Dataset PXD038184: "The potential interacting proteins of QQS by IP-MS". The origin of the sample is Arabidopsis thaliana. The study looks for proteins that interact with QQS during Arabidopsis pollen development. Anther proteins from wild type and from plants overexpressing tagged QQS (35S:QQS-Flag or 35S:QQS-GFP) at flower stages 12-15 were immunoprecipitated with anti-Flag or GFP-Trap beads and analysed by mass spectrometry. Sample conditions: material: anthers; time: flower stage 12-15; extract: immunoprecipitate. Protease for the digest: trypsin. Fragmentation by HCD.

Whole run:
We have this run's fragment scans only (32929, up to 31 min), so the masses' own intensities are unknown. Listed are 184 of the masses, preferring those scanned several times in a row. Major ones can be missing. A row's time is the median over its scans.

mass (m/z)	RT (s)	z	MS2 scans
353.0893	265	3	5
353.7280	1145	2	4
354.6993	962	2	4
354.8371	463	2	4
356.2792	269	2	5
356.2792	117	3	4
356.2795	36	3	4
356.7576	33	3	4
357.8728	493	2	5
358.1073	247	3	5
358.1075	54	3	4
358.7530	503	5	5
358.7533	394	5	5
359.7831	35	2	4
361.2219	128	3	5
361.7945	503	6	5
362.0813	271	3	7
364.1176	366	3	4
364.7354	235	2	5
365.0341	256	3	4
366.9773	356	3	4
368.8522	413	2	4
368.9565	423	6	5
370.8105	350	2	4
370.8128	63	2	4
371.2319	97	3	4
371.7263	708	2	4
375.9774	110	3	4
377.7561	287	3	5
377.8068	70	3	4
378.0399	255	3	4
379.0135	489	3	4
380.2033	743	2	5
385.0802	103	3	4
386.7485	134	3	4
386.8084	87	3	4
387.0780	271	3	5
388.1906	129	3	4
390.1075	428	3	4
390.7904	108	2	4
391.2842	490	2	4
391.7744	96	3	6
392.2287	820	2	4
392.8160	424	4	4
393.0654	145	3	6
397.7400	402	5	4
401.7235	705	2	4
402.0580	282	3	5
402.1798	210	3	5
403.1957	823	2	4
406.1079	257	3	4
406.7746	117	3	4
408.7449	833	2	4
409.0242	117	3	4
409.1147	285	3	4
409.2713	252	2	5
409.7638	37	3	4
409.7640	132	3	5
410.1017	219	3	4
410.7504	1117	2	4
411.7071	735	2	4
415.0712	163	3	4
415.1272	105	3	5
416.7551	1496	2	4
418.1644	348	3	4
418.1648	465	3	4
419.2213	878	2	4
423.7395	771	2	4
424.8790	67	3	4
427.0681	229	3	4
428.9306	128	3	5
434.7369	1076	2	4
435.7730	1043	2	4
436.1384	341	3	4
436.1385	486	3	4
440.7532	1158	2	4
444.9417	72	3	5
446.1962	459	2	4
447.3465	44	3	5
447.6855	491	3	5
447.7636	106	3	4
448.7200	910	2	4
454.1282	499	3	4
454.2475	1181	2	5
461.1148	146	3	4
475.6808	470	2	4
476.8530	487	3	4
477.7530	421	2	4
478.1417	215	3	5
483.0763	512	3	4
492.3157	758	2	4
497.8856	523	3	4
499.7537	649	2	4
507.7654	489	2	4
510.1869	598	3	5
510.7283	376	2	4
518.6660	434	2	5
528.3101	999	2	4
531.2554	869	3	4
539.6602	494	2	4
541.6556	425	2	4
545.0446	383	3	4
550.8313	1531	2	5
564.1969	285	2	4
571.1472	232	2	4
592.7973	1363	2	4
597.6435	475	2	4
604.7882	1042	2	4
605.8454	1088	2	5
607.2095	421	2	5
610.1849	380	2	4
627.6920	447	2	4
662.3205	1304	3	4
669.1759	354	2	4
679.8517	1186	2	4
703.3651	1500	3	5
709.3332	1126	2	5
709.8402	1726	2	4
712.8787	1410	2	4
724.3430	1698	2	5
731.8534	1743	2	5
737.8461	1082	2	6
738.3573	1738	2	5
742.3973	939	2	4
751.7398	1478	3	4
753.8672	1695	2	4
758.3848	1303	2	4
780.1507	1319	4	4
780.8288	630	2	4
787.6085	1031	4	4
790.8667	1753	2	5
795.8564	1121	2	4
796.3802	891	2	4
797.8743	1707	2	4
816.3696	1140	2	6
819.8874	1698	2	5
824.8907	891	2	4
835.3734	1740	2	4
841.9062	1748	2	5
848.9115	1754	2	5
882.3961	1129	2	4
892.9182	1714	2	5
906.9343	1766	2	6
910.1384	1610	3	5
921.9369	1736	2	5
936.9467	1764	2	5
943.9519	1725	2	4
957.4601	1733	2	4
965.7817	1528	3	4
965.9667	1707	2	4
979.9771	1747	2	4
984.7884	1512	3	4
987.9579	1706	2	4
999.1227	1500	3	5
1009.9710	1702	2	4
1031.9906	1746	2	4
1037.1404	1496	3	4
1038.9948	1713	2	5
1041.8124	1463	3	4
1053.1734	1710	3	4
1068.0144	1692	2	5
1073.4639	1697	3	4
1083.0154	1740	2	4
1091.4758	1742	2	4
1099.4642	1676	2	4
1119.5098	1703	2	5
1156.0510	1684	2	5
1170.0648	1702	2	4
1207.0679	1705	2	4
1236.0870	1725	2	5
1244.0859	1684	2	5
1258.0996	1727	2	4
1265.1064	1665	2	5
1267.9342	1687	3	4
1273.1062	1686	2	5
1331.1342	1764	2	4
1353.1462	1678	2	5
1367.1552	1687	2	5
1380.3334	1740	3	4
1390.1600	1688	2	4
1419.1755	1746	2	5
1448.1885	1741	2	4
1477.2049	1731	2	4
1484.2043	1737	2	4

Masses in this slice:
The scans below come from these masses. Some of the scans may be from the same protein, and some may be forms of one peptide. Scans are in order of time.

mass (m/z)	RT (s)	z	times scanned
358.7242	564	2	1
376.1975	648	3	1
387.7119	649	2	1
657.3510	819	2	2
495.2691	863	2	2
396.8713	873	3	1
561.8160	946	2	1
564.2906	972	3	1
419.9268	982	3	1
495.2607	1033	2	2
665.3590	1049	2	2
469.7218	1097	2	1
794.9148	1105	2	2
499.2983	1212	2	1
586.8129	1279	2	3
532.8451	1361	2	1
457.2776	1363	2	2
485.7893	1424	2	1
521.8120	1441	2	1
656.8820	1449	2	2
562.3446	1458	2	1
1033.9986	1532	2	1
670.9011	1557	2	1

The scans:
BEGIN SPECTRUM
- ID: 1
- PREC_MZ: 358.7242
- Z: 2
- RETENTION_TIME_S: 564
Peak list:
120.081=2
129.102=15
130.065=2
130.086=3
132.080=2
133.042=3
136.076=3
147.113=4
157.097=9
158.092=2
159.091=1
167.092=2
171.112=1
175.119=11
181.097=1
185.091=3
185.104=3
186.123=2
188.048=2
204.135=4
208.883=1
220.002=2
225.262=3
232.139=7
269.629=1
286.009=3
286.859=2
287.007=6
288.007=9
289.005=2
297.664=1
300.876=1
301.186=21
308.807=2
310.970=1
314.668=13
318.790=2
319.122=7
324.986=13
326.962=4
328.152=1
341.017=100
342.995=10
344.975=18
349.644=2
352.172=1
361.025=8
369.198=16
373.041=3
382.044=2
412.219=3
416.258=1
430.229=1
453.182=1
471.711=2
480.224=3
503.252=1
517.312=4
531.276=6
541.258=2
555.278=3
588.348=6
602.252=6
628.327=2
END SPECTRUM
Peak labels: 158.092 -> y1-NH3, 175.119 -> y1, 301.186 -> b3, 412.219 -> b5-NH3, 416.258 -> y4, 517.312 -> y5, 588.348 -> y6
Peptide call: KATAGLR
Estimated probability: 90%
Protein: Photosystem I reaction center subunit psaK, chloroplastic (PSAK, Q9SUI5)

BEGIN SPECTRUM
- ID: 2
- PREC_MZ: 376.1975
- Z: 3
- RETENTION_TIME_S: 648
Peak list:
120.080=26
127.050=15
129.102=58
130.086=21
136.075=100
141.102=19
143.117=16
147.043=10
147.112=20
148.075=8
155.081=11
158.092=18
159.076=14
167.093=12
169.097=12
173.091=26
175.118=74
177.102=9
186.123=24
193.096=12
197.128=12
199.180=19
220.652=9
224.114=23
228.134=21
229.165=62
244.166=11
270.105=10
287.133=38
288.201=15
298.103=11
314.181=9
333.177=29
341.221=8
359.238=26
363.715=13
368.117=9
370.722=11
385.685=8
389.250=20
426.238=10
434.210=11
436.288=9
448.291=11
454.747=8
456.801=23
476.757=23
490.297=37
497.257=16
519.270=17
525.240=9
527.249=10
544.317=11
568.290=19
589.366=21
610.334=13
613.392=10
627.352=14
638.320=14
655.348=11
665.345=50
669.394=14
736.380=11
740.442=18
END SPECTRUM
Peak labels: 136.075 -> immonium Y, 158.092 -> y1-NH3, 175.118 -> y1, 193.096 -> a2, 228.134 -> internal-GGI, 333.177 -> y6^2, 497.257 -> y4, 568.290 -> y5, 665.345 -> y6, 736.380 -> y7
Peptide call: YGGIAPAGHQR
Estimated probability: 98%
Protein: COP9 signalosome complex subunit 5a (CSN5A, Q8LAZ7)

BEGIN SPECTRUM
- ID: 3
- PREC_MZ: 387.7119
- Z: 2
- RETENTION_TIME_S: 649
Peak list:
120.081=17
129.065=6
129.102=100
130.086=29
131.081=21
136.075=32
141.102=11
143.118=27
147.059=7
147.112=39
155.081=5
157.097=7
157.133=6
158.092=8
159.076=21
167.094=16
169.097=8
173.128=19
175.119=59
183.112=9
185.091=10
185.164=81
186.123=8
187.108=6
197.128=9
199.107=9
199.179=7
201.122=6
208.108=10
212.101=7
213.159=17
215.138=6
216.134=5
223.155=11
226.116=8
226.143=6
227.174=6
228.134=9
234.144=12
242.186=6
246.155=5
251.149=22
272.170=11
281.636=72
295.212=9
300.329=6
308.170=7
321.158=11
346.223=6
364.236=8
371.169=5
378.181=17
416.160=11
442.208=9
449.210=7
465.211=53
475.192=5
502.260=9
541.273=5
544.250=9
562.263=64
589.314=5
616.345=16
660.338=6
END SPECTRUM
Peak labels: 129.102 -> y1-H2O, 130.086 -> y1-NH3, 147.112 -> y1, 185.164 -> a2, 213.159 -> b2, 281.636 -> y5^2, 321.158 -> y2, 378.181 -> y3, 416.160 -> internal-PSGC[Propionamide], 465.211 -> y4, 544.250 -> y5-H2O, 562.263 -> y5
Peptide call: LVPSGC[Propionamide]K
Estimated probability: 90%
Protein: Beta-ketoacyl-[acyl-carrier-protein] synthase III, chloroplastic (At1g62640, P49243)

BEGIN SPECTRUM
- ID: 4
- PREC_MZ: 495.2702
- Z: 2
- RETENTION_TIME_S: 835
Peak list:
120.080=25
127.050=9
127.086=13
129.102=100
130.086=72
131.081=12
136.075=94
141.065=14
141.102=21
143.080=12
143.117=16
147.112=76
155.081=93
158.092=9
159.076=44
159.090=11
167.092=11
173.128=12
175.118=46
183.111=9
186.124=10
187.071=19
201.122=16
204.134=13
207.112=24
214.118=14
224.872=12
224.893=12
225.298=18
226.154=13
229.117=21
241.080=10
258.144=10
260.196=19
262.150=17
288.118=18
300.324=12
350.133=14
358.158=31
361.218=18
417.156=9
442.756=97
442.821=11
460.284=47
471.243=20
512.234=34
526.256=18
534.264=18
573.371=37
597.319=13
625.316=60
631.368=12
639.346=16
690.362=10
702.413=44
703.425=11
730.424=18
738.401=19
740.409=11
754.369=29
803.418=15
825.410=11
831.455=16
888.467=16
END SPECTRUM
Peak labels: 131.081 -> a2, 141.065 -> b2-H2O, 158.092 -> y1-NH3, 159.076 -> b2, 175.118 -> y1, 262.150 -> y2, 288.118 -> b3, 361.218 -> y3, 417.156 -> b4, 460.284 -> y4, 471.243 -> internal-EEIV, 512.234 -> b5-H2O, 573.371 -> y5, 702.413 -> y6, 831.455 -> y7, 888.467 -> y8
Peptide call: TGEEIVVSR
Estimated probability: 90%
Protein: Serine/threonine-protein phosphatase (AT9943_LOCUS11533, A0A7G2EP35)

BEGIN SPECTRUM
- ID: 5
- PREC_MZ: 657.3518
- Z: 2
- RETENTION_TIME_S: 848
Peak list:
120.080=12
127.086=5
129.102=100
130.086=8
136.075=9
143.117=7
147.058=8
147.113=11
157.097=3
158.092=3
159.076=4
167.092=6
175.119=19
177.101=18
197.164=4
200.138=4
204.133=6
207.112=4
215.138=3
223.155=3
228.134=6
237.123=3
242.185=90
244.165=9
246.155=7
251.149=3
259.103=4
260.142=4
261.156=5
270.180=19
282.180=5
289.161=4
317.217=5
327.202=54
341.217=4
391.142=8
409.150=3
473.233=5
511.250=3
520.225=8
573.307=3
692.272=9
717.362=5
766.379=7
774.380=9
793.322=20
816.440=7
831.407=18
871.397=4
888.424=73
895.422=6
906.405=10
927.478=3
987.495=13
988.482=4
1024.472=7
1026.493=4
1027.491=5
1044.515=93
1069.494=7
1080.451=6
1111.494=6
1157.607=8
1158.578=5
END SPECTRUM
Peak labels: 129.102 -> a1, 157.097 -> b1, 158.092 -> y1-NH3, 175.119 -> y1, 242.185 -> a2, 259.103 -> internal-GSN, 270.180 -> b2, 289.161 -> y2, 327.202 -> b3, 573.307 -> y5, 717.362 -> y7, 774.380 -> y8, 831.407 -> y9, 871.397 -> y10-NH3, 888.424 -> y10, 987.495 -> y11, 1027.491 -> y12-NH3, 1044.515 -> y12, 1157.607 -> y13
Peptide call: [Carbamidomethyl]-VIGVGGGGSNAVNR
Estimated probability: 85%
Protein: Cell division protein FtsZ homolog 2-1, chloroplastic (FTSZ2-1, O82533) (or a close relative)

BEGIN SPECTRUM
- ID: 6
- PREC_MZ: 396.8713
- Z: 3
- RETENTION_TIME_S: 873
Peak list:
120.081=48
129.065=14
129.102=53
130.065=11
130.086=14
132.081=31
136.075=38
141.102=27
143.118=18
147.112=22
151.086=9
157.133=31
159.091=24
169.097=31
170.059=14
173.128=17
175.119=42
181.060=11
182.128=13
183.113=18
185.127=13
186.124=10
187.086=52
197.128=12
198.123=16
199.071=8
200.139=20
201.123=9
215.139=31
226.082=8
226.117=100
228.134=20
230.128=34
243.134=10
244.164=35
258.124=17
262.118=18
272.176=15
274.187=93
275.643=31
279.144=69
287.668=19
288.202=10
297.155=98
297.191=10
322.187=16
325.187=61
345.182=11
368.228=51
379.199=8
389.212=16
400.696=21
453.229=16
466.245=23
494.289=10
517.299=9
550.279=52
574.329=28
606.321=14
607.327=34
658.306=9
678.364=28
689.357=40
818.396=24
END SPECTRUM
Peak labels: 159.091 -> immonium W, 175.119 -> y1, 230.128 -> a2, 258.124 -> b2, 274.187 -> y2, 287.668 -> y5^2, 345.182 -> y6^2, 389.212 -> y3, 400.696 -> b7^2, 466.245 -> y8^2, 550.279 -> y9-H2O^2, 574.329 -> y5, 689.357 -> y6, 818.396 -> y7
Peptide call: AWLEDGKDVR
Estimated probability: 99%
Protein: Obg-like ATPase 1 (YchF1, Q9SA73)

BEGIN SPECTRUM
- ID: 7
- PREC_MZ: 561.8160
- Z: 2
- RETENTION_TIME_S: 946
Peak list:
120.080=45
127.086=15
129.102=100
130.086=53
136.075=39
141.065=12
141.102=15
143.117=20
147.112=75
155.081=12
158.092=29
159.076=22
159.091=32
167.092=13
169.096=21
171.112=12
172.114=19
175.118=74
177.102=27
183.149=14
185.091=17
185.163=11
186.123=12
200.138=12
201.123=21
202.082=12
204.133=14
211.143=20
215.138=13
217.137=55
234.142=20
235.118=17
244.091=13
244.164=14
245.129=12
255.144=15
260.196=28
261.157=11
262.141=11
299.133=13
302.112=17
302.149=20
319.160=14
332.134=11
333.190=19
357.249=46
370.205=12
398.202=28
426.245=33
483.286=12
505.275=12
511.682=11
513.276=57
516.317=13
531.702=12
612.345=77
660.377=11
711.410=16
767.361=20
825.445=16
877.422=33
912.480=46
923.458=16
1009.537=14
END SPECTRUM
Peak labels: 158.092 -> y1-NH3, 175.118 -> y1, 183.149 -> a2, 211.143 -> b2, 299.133 -> internal-PSN, 398.202 -> internal-PSNV, 426.245 -> y4, 505.275 -> y10^2, 513.276 -> y5, 612.345 -> y6, 711.410 -> y7, 825.445 -> y8, 912.480 -> y9, 1009.537 -> y10
Peptide call: LPSNVVSPPGR
Estimated probability: 99%
Protein: ER membrane protein complex subunit 10 (At1g65270, A0A654EWV8)

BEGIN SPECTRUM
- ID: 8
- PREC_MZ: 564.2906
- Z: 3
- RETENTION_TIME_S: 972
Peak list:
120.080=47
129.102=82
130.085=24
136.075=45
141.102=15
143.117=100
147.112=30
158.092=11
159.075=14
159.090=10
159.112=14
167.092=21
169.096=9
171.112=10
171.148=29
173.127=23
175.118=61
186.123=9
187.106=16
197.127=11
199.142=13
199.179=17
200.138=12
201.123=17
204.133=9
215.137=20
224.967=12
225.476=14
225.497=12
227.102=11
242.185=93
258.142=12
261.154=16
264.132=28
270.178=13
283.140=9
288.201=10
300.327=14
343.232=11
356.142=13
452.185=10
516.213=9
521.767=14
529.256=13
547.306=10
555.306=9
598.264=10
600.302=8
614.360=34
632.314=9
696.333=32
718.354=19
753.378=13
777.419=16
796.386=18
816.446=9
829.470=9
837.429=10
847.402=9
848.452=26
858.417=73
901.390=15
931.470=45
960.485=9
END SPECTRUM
Peak labels: 136.075 -> immonium Y, 158.092 -> y1-NH3, 159.112 -> a2, 169.096 -> b2-H2O, 175.118 -> y1, 187.106 -> b2, 452.185 -> internal-GEH[Carbamidomethyl]A, 521.767 -> y9^2, 614.360 -> y6, 696.333 -> y12^2, 777.419 -> y7, 796.386 -> y14^2, 848.452 -> y8
Peptide call: VSIYGEH[Carbamidomethyl]AYPATVAR
Estimated probability: 70%
Protein: Actin-interacting protein 1-2 (AIP1-2, Q9LV35), if the peptide is right

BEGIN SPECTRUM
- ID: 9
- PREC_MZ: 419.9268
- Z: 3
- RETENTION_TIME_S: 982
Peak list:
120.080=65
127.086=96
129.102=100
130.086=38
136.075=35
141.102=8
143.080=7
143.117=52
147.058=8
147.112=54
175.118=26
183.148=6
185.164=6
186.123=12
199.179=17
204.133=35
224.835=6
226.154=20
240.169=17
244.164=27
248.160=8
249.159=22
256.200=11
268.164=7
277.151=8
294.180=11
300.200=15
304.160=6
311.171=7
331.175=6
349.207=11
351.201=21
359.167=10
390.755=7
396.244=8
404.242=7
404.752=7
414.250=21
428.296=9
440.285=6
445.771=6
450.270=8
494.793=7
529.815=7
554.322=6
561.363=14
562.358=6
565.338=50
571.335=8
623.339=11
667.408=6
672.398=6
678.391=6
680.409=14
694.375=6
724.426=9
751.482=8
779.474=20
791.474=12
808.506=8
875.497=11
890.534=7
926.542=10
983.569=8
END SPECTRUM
Peak labels: 120.080 -> immonium F, 129.102 -> y1-H2O, 130.086 -> y1-NH3, 147.112 -> y1, 186.123 -> y2-H2O, 204.133 -> y2, 311.171 -> b3-H2O, 351.201 -> y3, 396.244 -> b7-NH3^2, 404.752 -> b7^2, 414.250 -> prec-NH3^3, 445.771 -> b8-NH3^2, 450.270 -> y4, 529.815 -> y9^2, 565.338 -> y10^2, 678.391 -> b6-NH3, 791.474 -> b7-NH3, 808.506 -> b7, 890.534 -> b8-NH3
Peptide call: KAERPLIVFGK
Estimated probability: 99%
Protein: 2-hydroxyacyl-CoA lyase (HACL, Q9LF46)

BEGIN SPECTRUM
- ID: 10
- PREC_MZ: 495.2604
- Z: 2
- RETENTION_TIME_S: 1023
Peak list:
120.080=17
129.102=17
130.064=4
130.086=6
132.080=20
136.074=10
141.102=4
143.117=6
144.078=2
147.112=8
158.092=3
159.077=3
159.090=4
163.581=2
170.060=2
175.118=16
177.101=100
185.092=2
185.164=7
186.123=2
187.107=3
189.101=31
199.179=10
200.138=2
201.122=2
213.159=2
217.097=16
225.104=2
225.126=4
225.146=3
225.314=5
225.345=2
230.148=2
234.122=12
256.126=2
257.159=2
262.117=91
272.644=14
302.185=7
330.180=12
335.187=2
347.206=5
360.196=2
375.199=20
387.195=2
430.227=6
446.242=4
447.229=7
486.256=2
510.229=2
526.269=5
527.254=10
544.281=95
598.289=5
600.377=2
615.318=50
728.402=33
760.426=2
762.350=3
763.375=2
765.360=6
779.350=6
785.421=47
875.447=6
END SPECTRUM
Peak labels: 120.080 -> immonium F, 158.092 -> y1-NH3, 159.077 -> internal-SA, 175.118 -> y1, 177.101 -> a1, 185.092 -> internal-PS, 234.122 -> a2, 256.126 -> internal-APS, 262.117 -> b2, 272.644 -> y5^2, 347.206 -> a3, 360.196 -> y3, 375.199 -> b3, 446.242 -> b4, 447.229 -> y4, 486.256 -> prec-H2O^2, 526.269 -> y5-H2O, 527.254 -> y5-NH3, 544.281 -> y5, 598.289 -> y6-NH3, 615.318 -> y6, 728.402 -> y7, 785.421 -> y8
Peptide call: [Carbamidomethyl]-FGLAPSANR
Estimated probability: 85%
Protein: Photosystem I reaction center subunit psaK, chloroplastic (PSAK, Q9SUI5)

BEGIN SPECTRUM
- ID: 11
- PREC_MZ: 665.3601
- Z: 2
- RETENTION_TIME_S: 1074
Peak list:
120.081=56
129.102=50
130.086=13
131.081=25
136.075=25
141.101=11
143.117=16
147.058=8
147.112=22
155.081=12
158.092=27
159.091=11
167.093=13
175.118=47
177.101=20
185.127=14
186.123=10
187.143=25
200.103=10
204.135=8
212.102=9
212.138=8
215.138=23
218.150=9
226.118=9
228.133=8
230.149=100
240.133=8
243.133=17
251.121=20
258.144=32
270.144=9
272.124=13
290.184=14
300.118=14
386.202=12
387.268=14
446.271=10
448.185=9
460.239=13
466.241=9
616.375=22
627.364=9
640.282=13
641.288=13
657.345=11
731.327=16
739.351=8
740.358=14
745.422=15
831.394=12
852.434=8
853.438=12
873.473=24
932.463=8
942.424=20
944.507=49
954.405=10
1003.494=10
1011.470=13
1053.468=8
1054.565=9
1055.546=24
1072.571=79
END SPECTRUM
Peak labels: 131.081 -> a1, 158.092 -> y1-NH3, 175.118 -> y1, 185.127 -> internal-LA, 200.103 -> internal-QA, 228.133 -> internal-VQ, 230.149 -> a2, 240.133 -> b2-H2O, 258.144 -> b2, 386.202 -> b3, 446.271 -> y4, 616.375 -> y6, 745.422 -> y7, 873.473 -> y8, 944.507 -> y9, 1054.565 -> y10-H2O, 1055.546 -> y10-NH3, 1072.571 -> y10
Peptide call: [Carbamidomethyl]-TVQAQEGLASLR
Estimated probability: 45%
Protein: Cell division protein FtsZ homolog 2-1, chloroplastic (FTSZ2-1, O82533), if the peptide is right

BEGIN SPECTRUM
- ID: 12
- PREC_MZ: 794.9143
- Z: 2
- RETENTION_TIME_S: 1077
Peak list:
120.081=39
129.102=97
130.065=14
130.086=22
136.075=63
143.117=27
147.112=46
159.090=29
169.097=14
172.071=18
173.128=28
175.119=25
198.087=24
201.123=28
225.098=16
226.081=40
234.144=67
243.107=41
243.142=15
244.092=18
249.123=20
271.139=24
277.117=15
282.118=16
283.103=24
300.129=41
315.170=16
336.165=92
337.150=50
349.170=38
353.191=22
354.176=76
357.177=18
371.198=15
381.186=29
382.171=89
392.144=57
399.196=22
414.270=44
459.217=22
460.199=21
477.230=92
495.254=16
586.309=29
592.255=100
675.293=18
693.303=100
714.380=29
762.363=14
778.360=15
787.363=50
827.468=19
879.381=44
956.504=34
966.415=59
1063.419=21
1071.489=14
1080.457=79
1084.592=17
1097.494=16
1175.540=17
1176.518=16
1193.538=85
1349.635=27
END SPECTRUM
Peak labels: 120.081 -> immonium F, 129.102 -> y1-H2O, 130.086 -> y1-NH3, 147.112 -> y1, 249.123 -> a2, 277.117 -> b2, 392.144 -> b3, 414.270 -> y4, 714.380 -> y7, 762.363 -> b6, 827.468 -> y8, 956.504 -> y9, 1084.592 -> y10, 1175.540 -> b10
Peptide call: FEDLKELGNEPAVK
Estimated probability: 99%
Protein: Obg-like ATPase 1 (YchF1, Q9SA73)

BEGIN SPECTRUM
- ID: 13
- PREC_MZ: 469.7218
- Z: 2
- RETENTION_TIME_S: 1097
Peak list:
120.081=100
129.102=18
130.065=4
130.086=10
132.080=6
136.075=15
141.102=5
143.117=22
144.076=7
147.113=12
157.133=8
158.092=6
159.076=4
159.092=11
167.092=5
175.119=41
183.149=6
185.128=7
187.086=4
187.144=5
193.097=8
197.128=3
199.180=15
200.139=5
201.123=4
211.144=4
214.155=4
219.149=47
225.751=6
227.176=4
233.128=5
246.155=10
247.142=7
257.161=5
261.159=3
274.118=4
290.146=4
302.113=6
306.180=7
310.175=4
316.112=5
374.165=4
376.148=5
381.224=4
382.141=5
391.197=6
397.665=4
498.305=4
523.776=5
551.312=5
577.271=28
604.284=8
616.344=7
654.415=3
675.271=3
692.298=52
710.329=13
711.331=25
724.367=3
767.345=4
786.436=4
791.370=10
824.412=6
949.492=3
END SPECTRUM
Peak labels: 120.081 -> immonium F, 158.092 -> y1-NH3, 159.092 -> immonium W, 175.119 -> y1, 219.149 -> a2, 247.142 -> b2, 274.118 -> internal-DW-CO, 290.146 -> y2, 302.113 -> internal-DW, 374.165 -> y3-NH3, 391.197 -> y3, 577.271 -> y4, 675.271 -> y5-NH3, 692.298 -> y5, 791.370 -> y6
Peptide call: FVDWTDR
Estimated probability: 99%
Protein: Beta-ketoacyl-[acyl-carrier-protein] synthase III, chloroplastic (At1g62640, P49243)

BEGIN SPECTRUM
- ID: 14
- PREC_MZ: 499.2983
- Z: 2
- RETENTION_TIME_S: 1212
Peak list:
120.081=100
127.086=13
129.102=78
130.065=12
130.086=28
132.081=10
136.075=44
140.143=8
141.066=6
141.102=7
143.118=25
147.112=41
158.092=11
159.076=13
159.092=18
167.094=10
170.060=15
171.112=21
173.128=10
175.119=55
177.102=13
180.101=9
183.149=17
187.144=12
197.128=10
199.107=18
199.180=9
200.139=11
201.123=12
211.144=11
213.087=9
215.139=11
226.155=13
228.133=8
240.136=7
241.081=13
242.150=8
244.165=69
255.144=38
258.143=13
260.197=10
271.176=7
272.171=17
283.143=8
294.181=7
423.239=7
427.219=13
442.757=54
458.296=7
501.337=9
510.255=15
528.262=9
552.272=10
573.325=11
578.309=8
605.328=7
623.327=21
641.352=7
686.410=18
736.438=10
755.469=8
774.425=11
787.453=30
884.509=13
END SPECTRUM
Peak labels: 129.102 -> y1-H2O, 130.086 -> y1-NH3, 147.112 -> y1, 183.149 -> a2, 211.144 -> b2, 226.155 -> y2-H2O, 244.165 -> y2, 294.181 -> b3-H2O, 427.219 -> internal-PTID, 442.757 -> y8^2, 458.296 -> y4, 528.262 -> internal-PTIDT, 573.325 -> y5, 641.352 -> b6, 686.410 -> y6, 787.453 -> y7, 884.509 -> y8
Peptide call: IPTIDTIPK
Estimated probability: 99%
Protein: Aldehyde oxidase 4 (AAO4, Q7G191)

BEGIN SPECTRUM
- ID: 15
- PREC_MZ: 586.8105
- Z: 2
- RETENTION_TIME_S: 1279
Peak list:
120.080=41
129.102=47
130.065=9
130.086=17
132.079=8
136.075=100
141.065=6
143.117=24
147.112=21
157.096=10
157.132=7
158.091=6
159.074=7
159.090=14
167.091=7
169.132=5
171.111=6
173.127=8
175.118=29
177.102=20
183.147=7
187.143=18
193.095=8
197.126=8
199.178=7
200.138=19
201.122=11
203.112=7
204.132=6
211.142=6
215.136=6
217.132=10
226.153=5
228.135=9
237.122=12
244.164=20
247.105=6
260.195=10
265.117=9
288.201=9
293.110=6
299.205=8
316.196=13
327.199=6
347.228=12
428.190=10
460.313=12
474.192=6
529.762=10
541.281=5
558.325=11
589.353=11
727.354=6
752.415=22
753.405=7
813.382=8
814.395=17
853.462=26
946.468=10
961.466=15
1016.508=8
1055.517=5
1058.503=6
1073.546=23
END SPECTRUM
Peak labels: 129.102 -> a2, 130.086 -> y1-NH3, 136.075 -> immonium Y, 147.112 -> y1, 157.096 -> b2, 260.195 -> y2, 347.228 -> y3, 460.313 -> y4, 589.353 -> y5, 752.415 -> y6, 853.462 -> y7, 1073.546 -> y9
Peptide call: VGYTYELSLK
Estimated probability: 99%
Protein: Activator of Hsp90 ATPase AHSA1-like N-terminal domain-containing protein (At5g58110, A0A178UFG4)

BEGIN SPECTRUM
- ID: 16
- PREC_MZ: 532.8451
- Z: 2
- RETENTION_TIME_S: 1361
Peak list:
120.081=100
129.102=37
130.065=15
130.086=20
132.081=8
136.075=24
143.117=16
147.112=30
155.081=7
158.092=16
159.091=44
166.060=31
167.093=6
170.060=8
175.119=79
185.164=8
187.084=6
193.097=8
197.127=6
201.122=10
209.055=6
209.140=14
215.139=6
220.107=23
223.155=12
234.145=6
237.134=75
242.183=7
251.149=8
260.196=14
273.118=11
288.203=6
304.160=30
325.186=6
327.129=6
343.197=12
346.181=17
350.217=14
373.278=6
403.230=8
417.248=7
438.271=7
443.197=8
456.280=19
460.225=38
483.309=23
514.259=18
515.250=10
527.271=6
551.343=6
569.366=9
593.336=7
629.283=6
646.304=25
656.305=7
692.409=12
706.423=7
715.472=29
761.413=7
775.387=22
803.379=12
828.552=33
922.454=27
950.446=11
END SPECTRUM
Peak labels: 129.102 -> y1-H2O, 130.086 -> y1-NH3, 147.112 -> y1, 209.140 -> a2, 237.134 -> b2, 260.196 -> y2, 343.197 -> internal-SALA, 350.217 -> b3, 373.278 -> y3, 483.309 -> y9^2, 692.409 -> b7, 715.472 -> y7, 828.552 -> y8
Peptide call: VHISALALLK
Estimated probability: 99%
Protein: COP9 signalosome complex subunit 5a (CSN5A, Q8LAZ7)

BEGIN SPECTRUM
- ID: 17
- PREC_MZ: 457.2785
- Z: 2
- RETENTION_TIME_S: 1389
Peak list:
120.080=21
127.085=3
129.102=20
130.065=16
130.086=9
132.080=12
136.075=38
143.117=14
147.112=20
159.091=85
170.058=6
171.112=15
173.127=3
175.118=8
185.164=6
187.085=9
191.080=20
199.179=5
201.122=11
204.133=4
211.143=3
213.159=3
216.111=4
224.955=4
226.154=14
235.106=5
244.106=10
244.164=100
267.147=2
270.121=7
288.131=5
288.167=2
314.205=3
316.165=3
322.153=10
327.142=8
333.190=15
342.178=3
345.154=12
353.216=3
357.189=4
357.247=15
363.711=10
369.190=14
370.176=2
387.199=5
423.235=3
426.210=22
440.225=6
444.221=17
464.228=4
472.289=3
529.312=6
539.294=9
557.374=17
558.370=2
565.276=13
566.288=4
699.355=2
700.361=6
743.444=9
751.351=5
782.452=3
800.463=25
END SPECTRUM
Peak labels: 129.102 -> y1-H2O, 130.086 -> y1-NH3, 143.117 -> a2, 147.112 -> y1, 159.091 -> immonium W, 171.112 -> b2, 173.127 -> internal-TV-CO, 185.164 -> internal-VI-CO, 201.122 -> internal-TV, 211.143 -> internal-IP, 213.159 -> internal-VI, 216.111 -> internal-GW-CO, 226.154 -> y2-H2O, 244.106 -> internal-GW, 244.164 -> y2, 270.121 -> internal-WT-H2O, 288.131 -> internal-WT, 314.205 -> internal-TVI, 327.142 -> internal-GWT-H2O, 345.154 -> internal-GWT, 357.189 -> b3, 357.247 -> y3, 363.711 -> y6-NH3^2, 369.190 -> internal-WTV-H2O, 387.199 -> internal-WTV, 440.225 -> b4-H2O, 444.221 -> internal-GWTV, 539.294 -> b5-H2O, 743.444 -> y6, 782.452 -> y7-H2O, 800.463 -> y7
Peptide call: LGWTVIPK
Estimated probability: 99%
Protein: LL-diaminopimelate aminotransferase, chloroplastic (DAP, Q93ZN9)

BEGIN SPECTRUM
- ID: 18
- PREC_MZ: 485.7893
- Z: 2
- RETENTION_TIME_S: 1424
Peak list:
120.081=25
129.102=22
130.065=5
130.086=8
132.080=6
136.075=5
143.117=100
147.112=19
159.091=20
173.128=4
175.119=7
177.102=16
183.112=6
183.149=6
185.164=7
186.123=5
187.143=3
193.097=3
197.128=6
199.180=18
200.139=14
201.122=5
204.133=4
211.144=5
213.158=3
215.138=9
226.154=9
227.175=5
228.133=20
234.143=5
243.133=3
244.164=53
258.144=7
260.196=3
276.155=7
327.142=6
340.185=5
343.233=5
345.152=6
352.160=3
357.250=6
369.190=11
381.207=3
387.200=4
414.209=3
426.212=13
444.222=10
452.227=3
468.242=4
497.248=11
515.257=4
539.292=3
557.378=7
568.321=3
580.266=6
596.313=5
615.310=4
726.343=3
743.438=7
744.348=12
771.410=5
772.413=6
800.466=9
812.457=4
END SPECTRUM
Relative to scan 17, the neutral mass is about 57.02 Da heavier. Recurring here: that scan's y1, y2, y3, y6 and y7. Shifted by that mass: scan 17's b2 to 228.133, b3 to 414.209.
Peak labels: 129.102 -> y1-H2O, 130.086 -> y1-NH3, 143.117 -> a1, 147.112 -> y1, 159.091 -> immonium W, 173.128 -> internal-TV-CO, 183.112 -> internal-TV-H2O, 183.149 -> internal-IP-CO, 185.164 -> internal-VI-CO, 200.139 -> a2, 201.122 -> internal-TV, 211.144 -> internal-IP, 213.158 -> internal-VI, 226.154 -> y2-H2O, 228.133 -> b2, 244.164 -> y2, 327.142 -> internal-GWT-H2O, 345.152 -> internal-GWT, 357.250 -> y3, 369.190 -> internal-WTV-H2O, 387.200 -> internal-WTV, 414.209 -> b3, 444.222 -> internal-GWTV, 497.248 -> b4-H2O, 515.257 -> b4, 596.313 -> b5-H2O, 743.438 -> y6, 800.466 -> y7
Peptide call: [Carbamidomethyl]-LGWTVIPK
Estimated probability: 90%
Protein: LL-diaminopimelate aminotransferase, chloroplastic (DAP, Q93ZN9)

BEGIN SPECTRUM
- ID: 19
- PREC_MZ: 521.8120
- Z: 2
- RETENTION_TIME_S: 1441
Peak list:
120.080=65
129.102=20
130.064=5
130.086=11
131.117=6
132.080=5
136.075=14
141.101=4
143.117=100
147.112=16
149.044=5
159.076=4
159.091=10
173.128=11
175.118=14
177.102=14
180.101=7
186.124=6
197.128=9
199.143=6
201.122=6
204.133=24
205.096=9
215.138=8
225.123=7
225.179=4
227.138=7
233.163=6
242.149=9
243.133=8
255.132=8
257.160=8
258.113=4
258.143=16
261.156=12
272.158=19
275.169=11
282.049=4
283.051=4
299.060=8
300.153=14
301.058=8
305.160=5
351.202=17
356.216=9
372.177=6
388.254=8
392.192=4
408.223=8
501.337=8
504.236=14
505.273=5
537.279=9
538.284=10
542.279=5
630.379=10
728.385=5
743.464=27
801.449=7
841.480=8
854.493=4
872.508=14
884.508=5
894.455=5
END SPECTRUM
Peak labels: 129.102 -> y1-H2O, 130.086 -> y1-NH3, 143.117 -> a1, 147.112 -> y1, 257.160 -> y2-H2O, 258.143 -> y2-NH3, 272.158 -> a2, 275.169 -> y2, 300.153 -> b2, 356.216 -> internal-LEL, 372.177 -> internal-ELE, 388.254 -> y3, 501.337 -> y4, 542.279 -> b4, 630.379 -> y5, 743.464 -> y6, 854.493 -> y7-H2O, 872.508 -> y7
Peptide call: [Carbamidomethyl]-IELELLQK
Estimated probability: 85%
Protein: Obg-like ATPase 1 (YchF1, Q9SA73)

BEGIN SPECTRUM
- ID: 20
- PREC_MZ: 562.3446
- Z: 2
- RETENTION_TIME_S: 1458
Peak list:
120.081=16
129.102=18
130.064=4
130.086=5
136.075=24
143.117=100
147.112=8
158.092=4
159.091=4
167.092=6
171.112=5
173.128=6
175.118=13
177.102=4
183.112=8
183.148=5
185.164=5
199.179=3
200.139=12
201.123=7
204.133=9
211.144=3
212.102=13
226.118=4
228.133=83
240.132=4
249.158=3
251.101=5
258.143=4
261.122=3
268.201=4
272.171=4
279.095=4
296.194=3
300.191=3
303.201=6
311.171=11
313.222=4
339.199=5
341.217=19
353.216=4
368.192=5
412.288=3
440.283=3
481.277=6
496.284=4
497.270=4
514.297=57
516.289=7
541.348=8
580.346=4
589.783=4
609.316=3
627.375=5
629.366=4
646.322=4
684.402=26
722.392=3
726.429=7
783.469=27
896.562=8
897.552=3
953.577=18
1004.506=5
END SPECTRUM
Peak labels: 129.102 -> y1-H2O, 130.086 -> y1-NH3, 143.117 -> a1, 147.112 -> y1, 171.112 -> b1, 183.148 -> internal-LP-CO, 200.139 -> a2, 204.133 -> y2, 211.144 -> internal-LP, 212.102 -> internal-PN, 228.133 -> b2, 303.201 -> y3, 311.171 -> internal-PNV, 313.222 -> a3, 341.217 -> b3, 368.192 -> internal-PNVG, 412.288 -> a4, 440.283 -> b4, 497.270 -> y5-NH3, 514.297 -> y5, 627.375 -> y6, 684.402 -> y7, 783.469 -> y8, 953.577 -> y10
Peptide call: [Carbamidomethyl]-IGIVGLPNVGK
Estimated probability: 85%
Protein: Obg-like ATPase 1 (YchF1, Q9SA73)

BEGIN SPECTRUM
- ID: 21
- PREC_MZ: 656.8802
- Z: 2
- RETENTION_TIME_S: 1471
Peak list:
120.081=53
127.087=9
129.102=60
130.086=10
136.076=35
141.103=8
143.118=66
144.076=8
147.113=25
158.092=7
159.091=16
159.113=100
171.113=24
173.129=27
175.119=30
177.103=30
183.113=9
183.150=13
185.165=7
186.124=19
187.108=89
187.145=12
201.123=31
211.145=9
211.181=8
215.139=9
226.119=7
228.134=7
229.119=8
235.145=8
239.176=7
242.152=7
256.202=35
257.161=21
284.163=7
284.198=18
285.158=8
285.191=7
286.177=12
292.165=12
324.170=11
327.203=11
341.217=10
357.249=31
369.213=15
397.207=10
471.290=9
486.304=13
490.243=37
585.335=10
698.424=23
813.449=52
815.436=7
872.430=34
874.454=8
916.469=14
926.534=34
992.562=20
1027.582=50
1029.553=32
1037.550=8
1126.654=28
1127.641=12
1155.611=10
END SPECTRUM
Peak labels: 129.102 -> y1-H2O, 130.086 -> y1-NH3, 147.113 -> y1, 159.113 -> a2, 187.108 -> b2, 286.177 -> b3, 357.249 -> y3, 369.213 -> b4-H2O, 471.290 -> y4, 585.335 -> y5, 698.424 -> y6, 813.449 -> y7, 926.534 -> y8, 1027.582 -> y9, 1126.654 -> y10
Peptide call: SVVTLDLNNPLK
Estimated probability: 99%
Protein: Actin-interacting protein 1-2 (AIP1-2, Q9LV35)

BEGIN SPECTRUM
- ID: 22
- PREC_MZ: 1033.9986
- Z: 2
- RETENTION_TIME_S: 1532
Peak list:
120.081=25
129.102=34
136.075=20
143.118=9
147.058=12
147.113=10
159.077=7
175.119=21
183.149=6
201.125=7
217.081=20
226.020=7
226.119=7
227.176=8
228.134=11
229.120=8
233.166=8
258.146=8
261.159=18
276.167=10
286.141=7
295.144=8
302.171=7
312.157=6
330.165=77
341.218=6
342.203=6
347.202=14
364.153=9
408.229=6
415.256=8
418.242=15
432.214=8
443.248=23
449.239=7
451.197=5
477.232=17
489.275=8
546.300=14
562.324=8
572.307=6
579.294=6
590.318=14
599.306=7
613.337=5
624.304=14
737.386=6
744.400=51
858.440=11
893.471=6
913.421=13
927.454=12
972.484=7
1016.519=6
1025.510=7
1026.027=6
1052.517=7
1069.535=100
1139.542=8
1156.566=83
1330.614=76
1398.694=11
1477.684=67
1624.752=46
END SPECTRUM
Peak labels: 120.081 -> immonium F, 159.077 -> internal-TG, 175.119 -> y1, 201.125 -> internal-DI-CO, 217.081 -> b2, 227.176 -> internal-II, 229.120 -> internal-DI, 233.166 -> internal-IF-CO, 261.159 -> internal-IF, 276.167 -> y2, 295.144 -> internal-FF, 302.171 -> a3, 312.157 -> b3-H2O, 330.165 -> b3, 342.203 -> internal-DII, 347.202 -> y3, 408.229 -> internal-IFF, 415.256 -> a4, 418.242 -> y4, 443.248 -> b4, 489.275 -> y5, 546.300 -> y6, 562.324 -> a5, 572.307 -> b5-H2O, 590.318 -> b5, 737.386 -> b6, 744.400 -> y8, 858.440 -> y9, 972.484 -> y10, 1052.517 -> y11-NH3, 1069.535 -> y11, 1139.542 -> y12-NH3, 1156.566 -> y12, 1330.614 -> y13, 1477.684 -> y14, 1624.752 -> y15
Peptide call: TDIIFFC[Propionamide]SPNNPTGAAATR
Estimated probability: 90%
Protein: LL-diaminopimelate aminotransferase, chloroplastic (DAP, Q93ZN9)

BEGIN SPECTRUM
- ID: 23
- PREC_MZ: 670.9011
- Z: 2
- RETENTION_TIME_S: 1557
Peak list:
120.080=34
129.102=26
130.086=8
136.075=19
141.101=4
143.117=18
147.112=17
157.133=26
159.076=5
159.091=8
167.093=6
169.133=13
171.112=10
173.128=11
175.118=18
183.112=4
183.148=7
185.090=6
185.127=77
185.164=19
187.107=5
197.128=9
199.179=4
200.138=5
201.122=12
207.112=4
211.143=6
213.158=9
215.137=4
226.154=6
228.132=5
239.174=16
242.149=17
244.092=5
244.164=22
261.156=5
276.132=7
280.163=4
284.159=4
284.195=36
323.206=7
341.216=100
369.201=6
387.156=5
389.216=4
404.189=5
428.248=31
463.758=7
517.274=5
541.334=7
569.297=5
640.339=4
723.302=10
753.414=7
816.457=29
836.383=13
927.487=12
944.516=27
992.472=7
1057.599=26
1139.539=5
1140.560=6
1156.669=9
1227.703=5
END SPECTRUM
Peak labels: 120.080 -> immonium F, 129.102 -> y1-H2O, 130.086 -> y1-NH3, 143.117 -> internal-AV-CO, 147.112 -> y1, 157.133 -> a2, 171.112 -> internal-AV, 173.128 -> internal-IS-CO, 183.112 -> internal-IS-H2O, 185.090 -> internal-SP, 185.127 -> b2, 185.164 -> internal-VI-CO, 201.122 -> internal-IS, 213.158 -> internal-VI, 226.154 -> y2-H2O, 242.149 -> internal-IQ, 244.164 -> y2, 276.132 -> internal-QF, 284.195 -> b3, 323.206 -> y3-H2O, 341.216 -> y3, 389.216 -> internal-IQF, 404.189 -> internal-QFQ, 428.248 -> y4, 463.758 -> y8-H2O^2, 517.274 -> internal-IQFQ, 541.334 -> y5, 816.457 -> y7, 927.487 -> y8-NH3, 944.516 -> y8, 1057.599 -> y9, 1156.669 -> y10, 1227.703 -> y11
Peptide call: IAVIQFQISPPK
Estimated probability: 99%
Protein: T-complex protein 1 subunit delta (CCT4, Q9LV21)

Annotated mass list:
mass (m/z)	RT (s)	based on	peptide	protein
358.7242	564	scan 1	KATAGLR	PSAK
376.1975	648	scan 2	YGGIAPAGHQR	CSN5A
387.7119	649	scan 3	LVPSGC[Propionamide]K	At1g62640
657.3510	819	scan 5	[Carbamidomethyl]-VIGVGGGGSNAVNR	FTSZ2-1 (or a close relative)
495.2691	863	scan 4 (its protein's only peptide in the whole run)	TGEEIVVSR	Serine/threonine-protein phosphatase (A0A7G2EP35) (rests on one peptide)
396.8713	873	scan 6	AWLEDGKDVR	YchF1
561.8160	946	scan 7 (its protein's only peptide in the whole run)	LPSNVVSPPGR	ER membrane protein complex subunit 10 (A0A654EWV8) (rests on one peptide)
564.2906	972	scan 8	VSIYGEH[Carbamidomethyl]AYPATVAR (uncertain)	AIP1-2, if the peptide is right
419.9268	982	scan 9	KAERPLIVFGK	HACL
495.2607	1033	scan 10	[Carbamidomethyl]-FGLAPSANR	PSAK
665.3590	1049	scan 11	[Carbamidomethyl]-TVQAQEGLASLR (only a guess)	FTSZ2-1, if the peptide is right
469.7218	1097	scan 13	FVDWTDR	At1g62640
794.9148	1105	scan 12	FEDLKELGNEPAVK	YchF1
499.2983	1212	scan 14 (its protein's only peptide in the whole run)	IPTIDTIPK	AAO4 (rests on one peptide)
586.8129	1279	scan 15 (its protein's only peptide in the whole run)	VGYTYELSLK	Activator of Hsp90 ATPase AHSA1-like N-terminal domain-containing protein (A0A178UFG4) (rests on one peptide)
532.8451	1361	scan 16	VHISALALLK	CSN5A
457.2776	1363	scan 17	LGWTVIPK	DAP
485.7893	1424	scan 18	[Carbamidomethyl]-LGWTVIPK	DAP
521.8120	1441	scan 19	[Carbamidomethyl]-IELELLQK	YchF1
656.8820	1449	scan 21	SVVTLDLNNPLK	AIP1-2
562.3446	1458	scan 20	[Carbamidomethyl]-IGIVGLPNVGK	YchF1
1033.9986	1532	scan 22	TDIIFFC[Propionamide]SPNNPTGAAATR	DAP
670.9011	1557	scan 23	IAVIQFQISPPK	CCT4

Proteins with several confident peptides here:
- Scans 1 and 10: 2 peptides of Photosystem I reaction center subunit psaK, chloroplastic (PSAK, Q9SUI5). These scans cover residues 70-85 of its 130 residues.
- Scans 2 and 16: 2 peptides of COP9 signalosome complex subunit 5a (CSN5A, Q8LAZ7). These scans cover residues 59-68 and 289-299 of its 357 residues.
- Scans 3 and 13: 2 peptides of Beta-ketoacyl-[acyl-carrier-protein] synthase III, chloroplastic (At1g62640, P49243). These scans cover residues 65-71 and 212-218 of its 404 residues.
- Scans 6, 12, 19 and 20: 4 peptides of Obg-like ATPase 1 (YchF1, Q9SA73). These scans cover residues 27-37, 183-190, 193-202 and 349-362 of its 394 residues.
- Scans 17, 18 and 22: 2 peptides of LL-diaminopimelate aminotransferase, chloroplastic (DAP, Q93ZN9). These scans cover residues 234-252 and 314-321 of its 461 residues.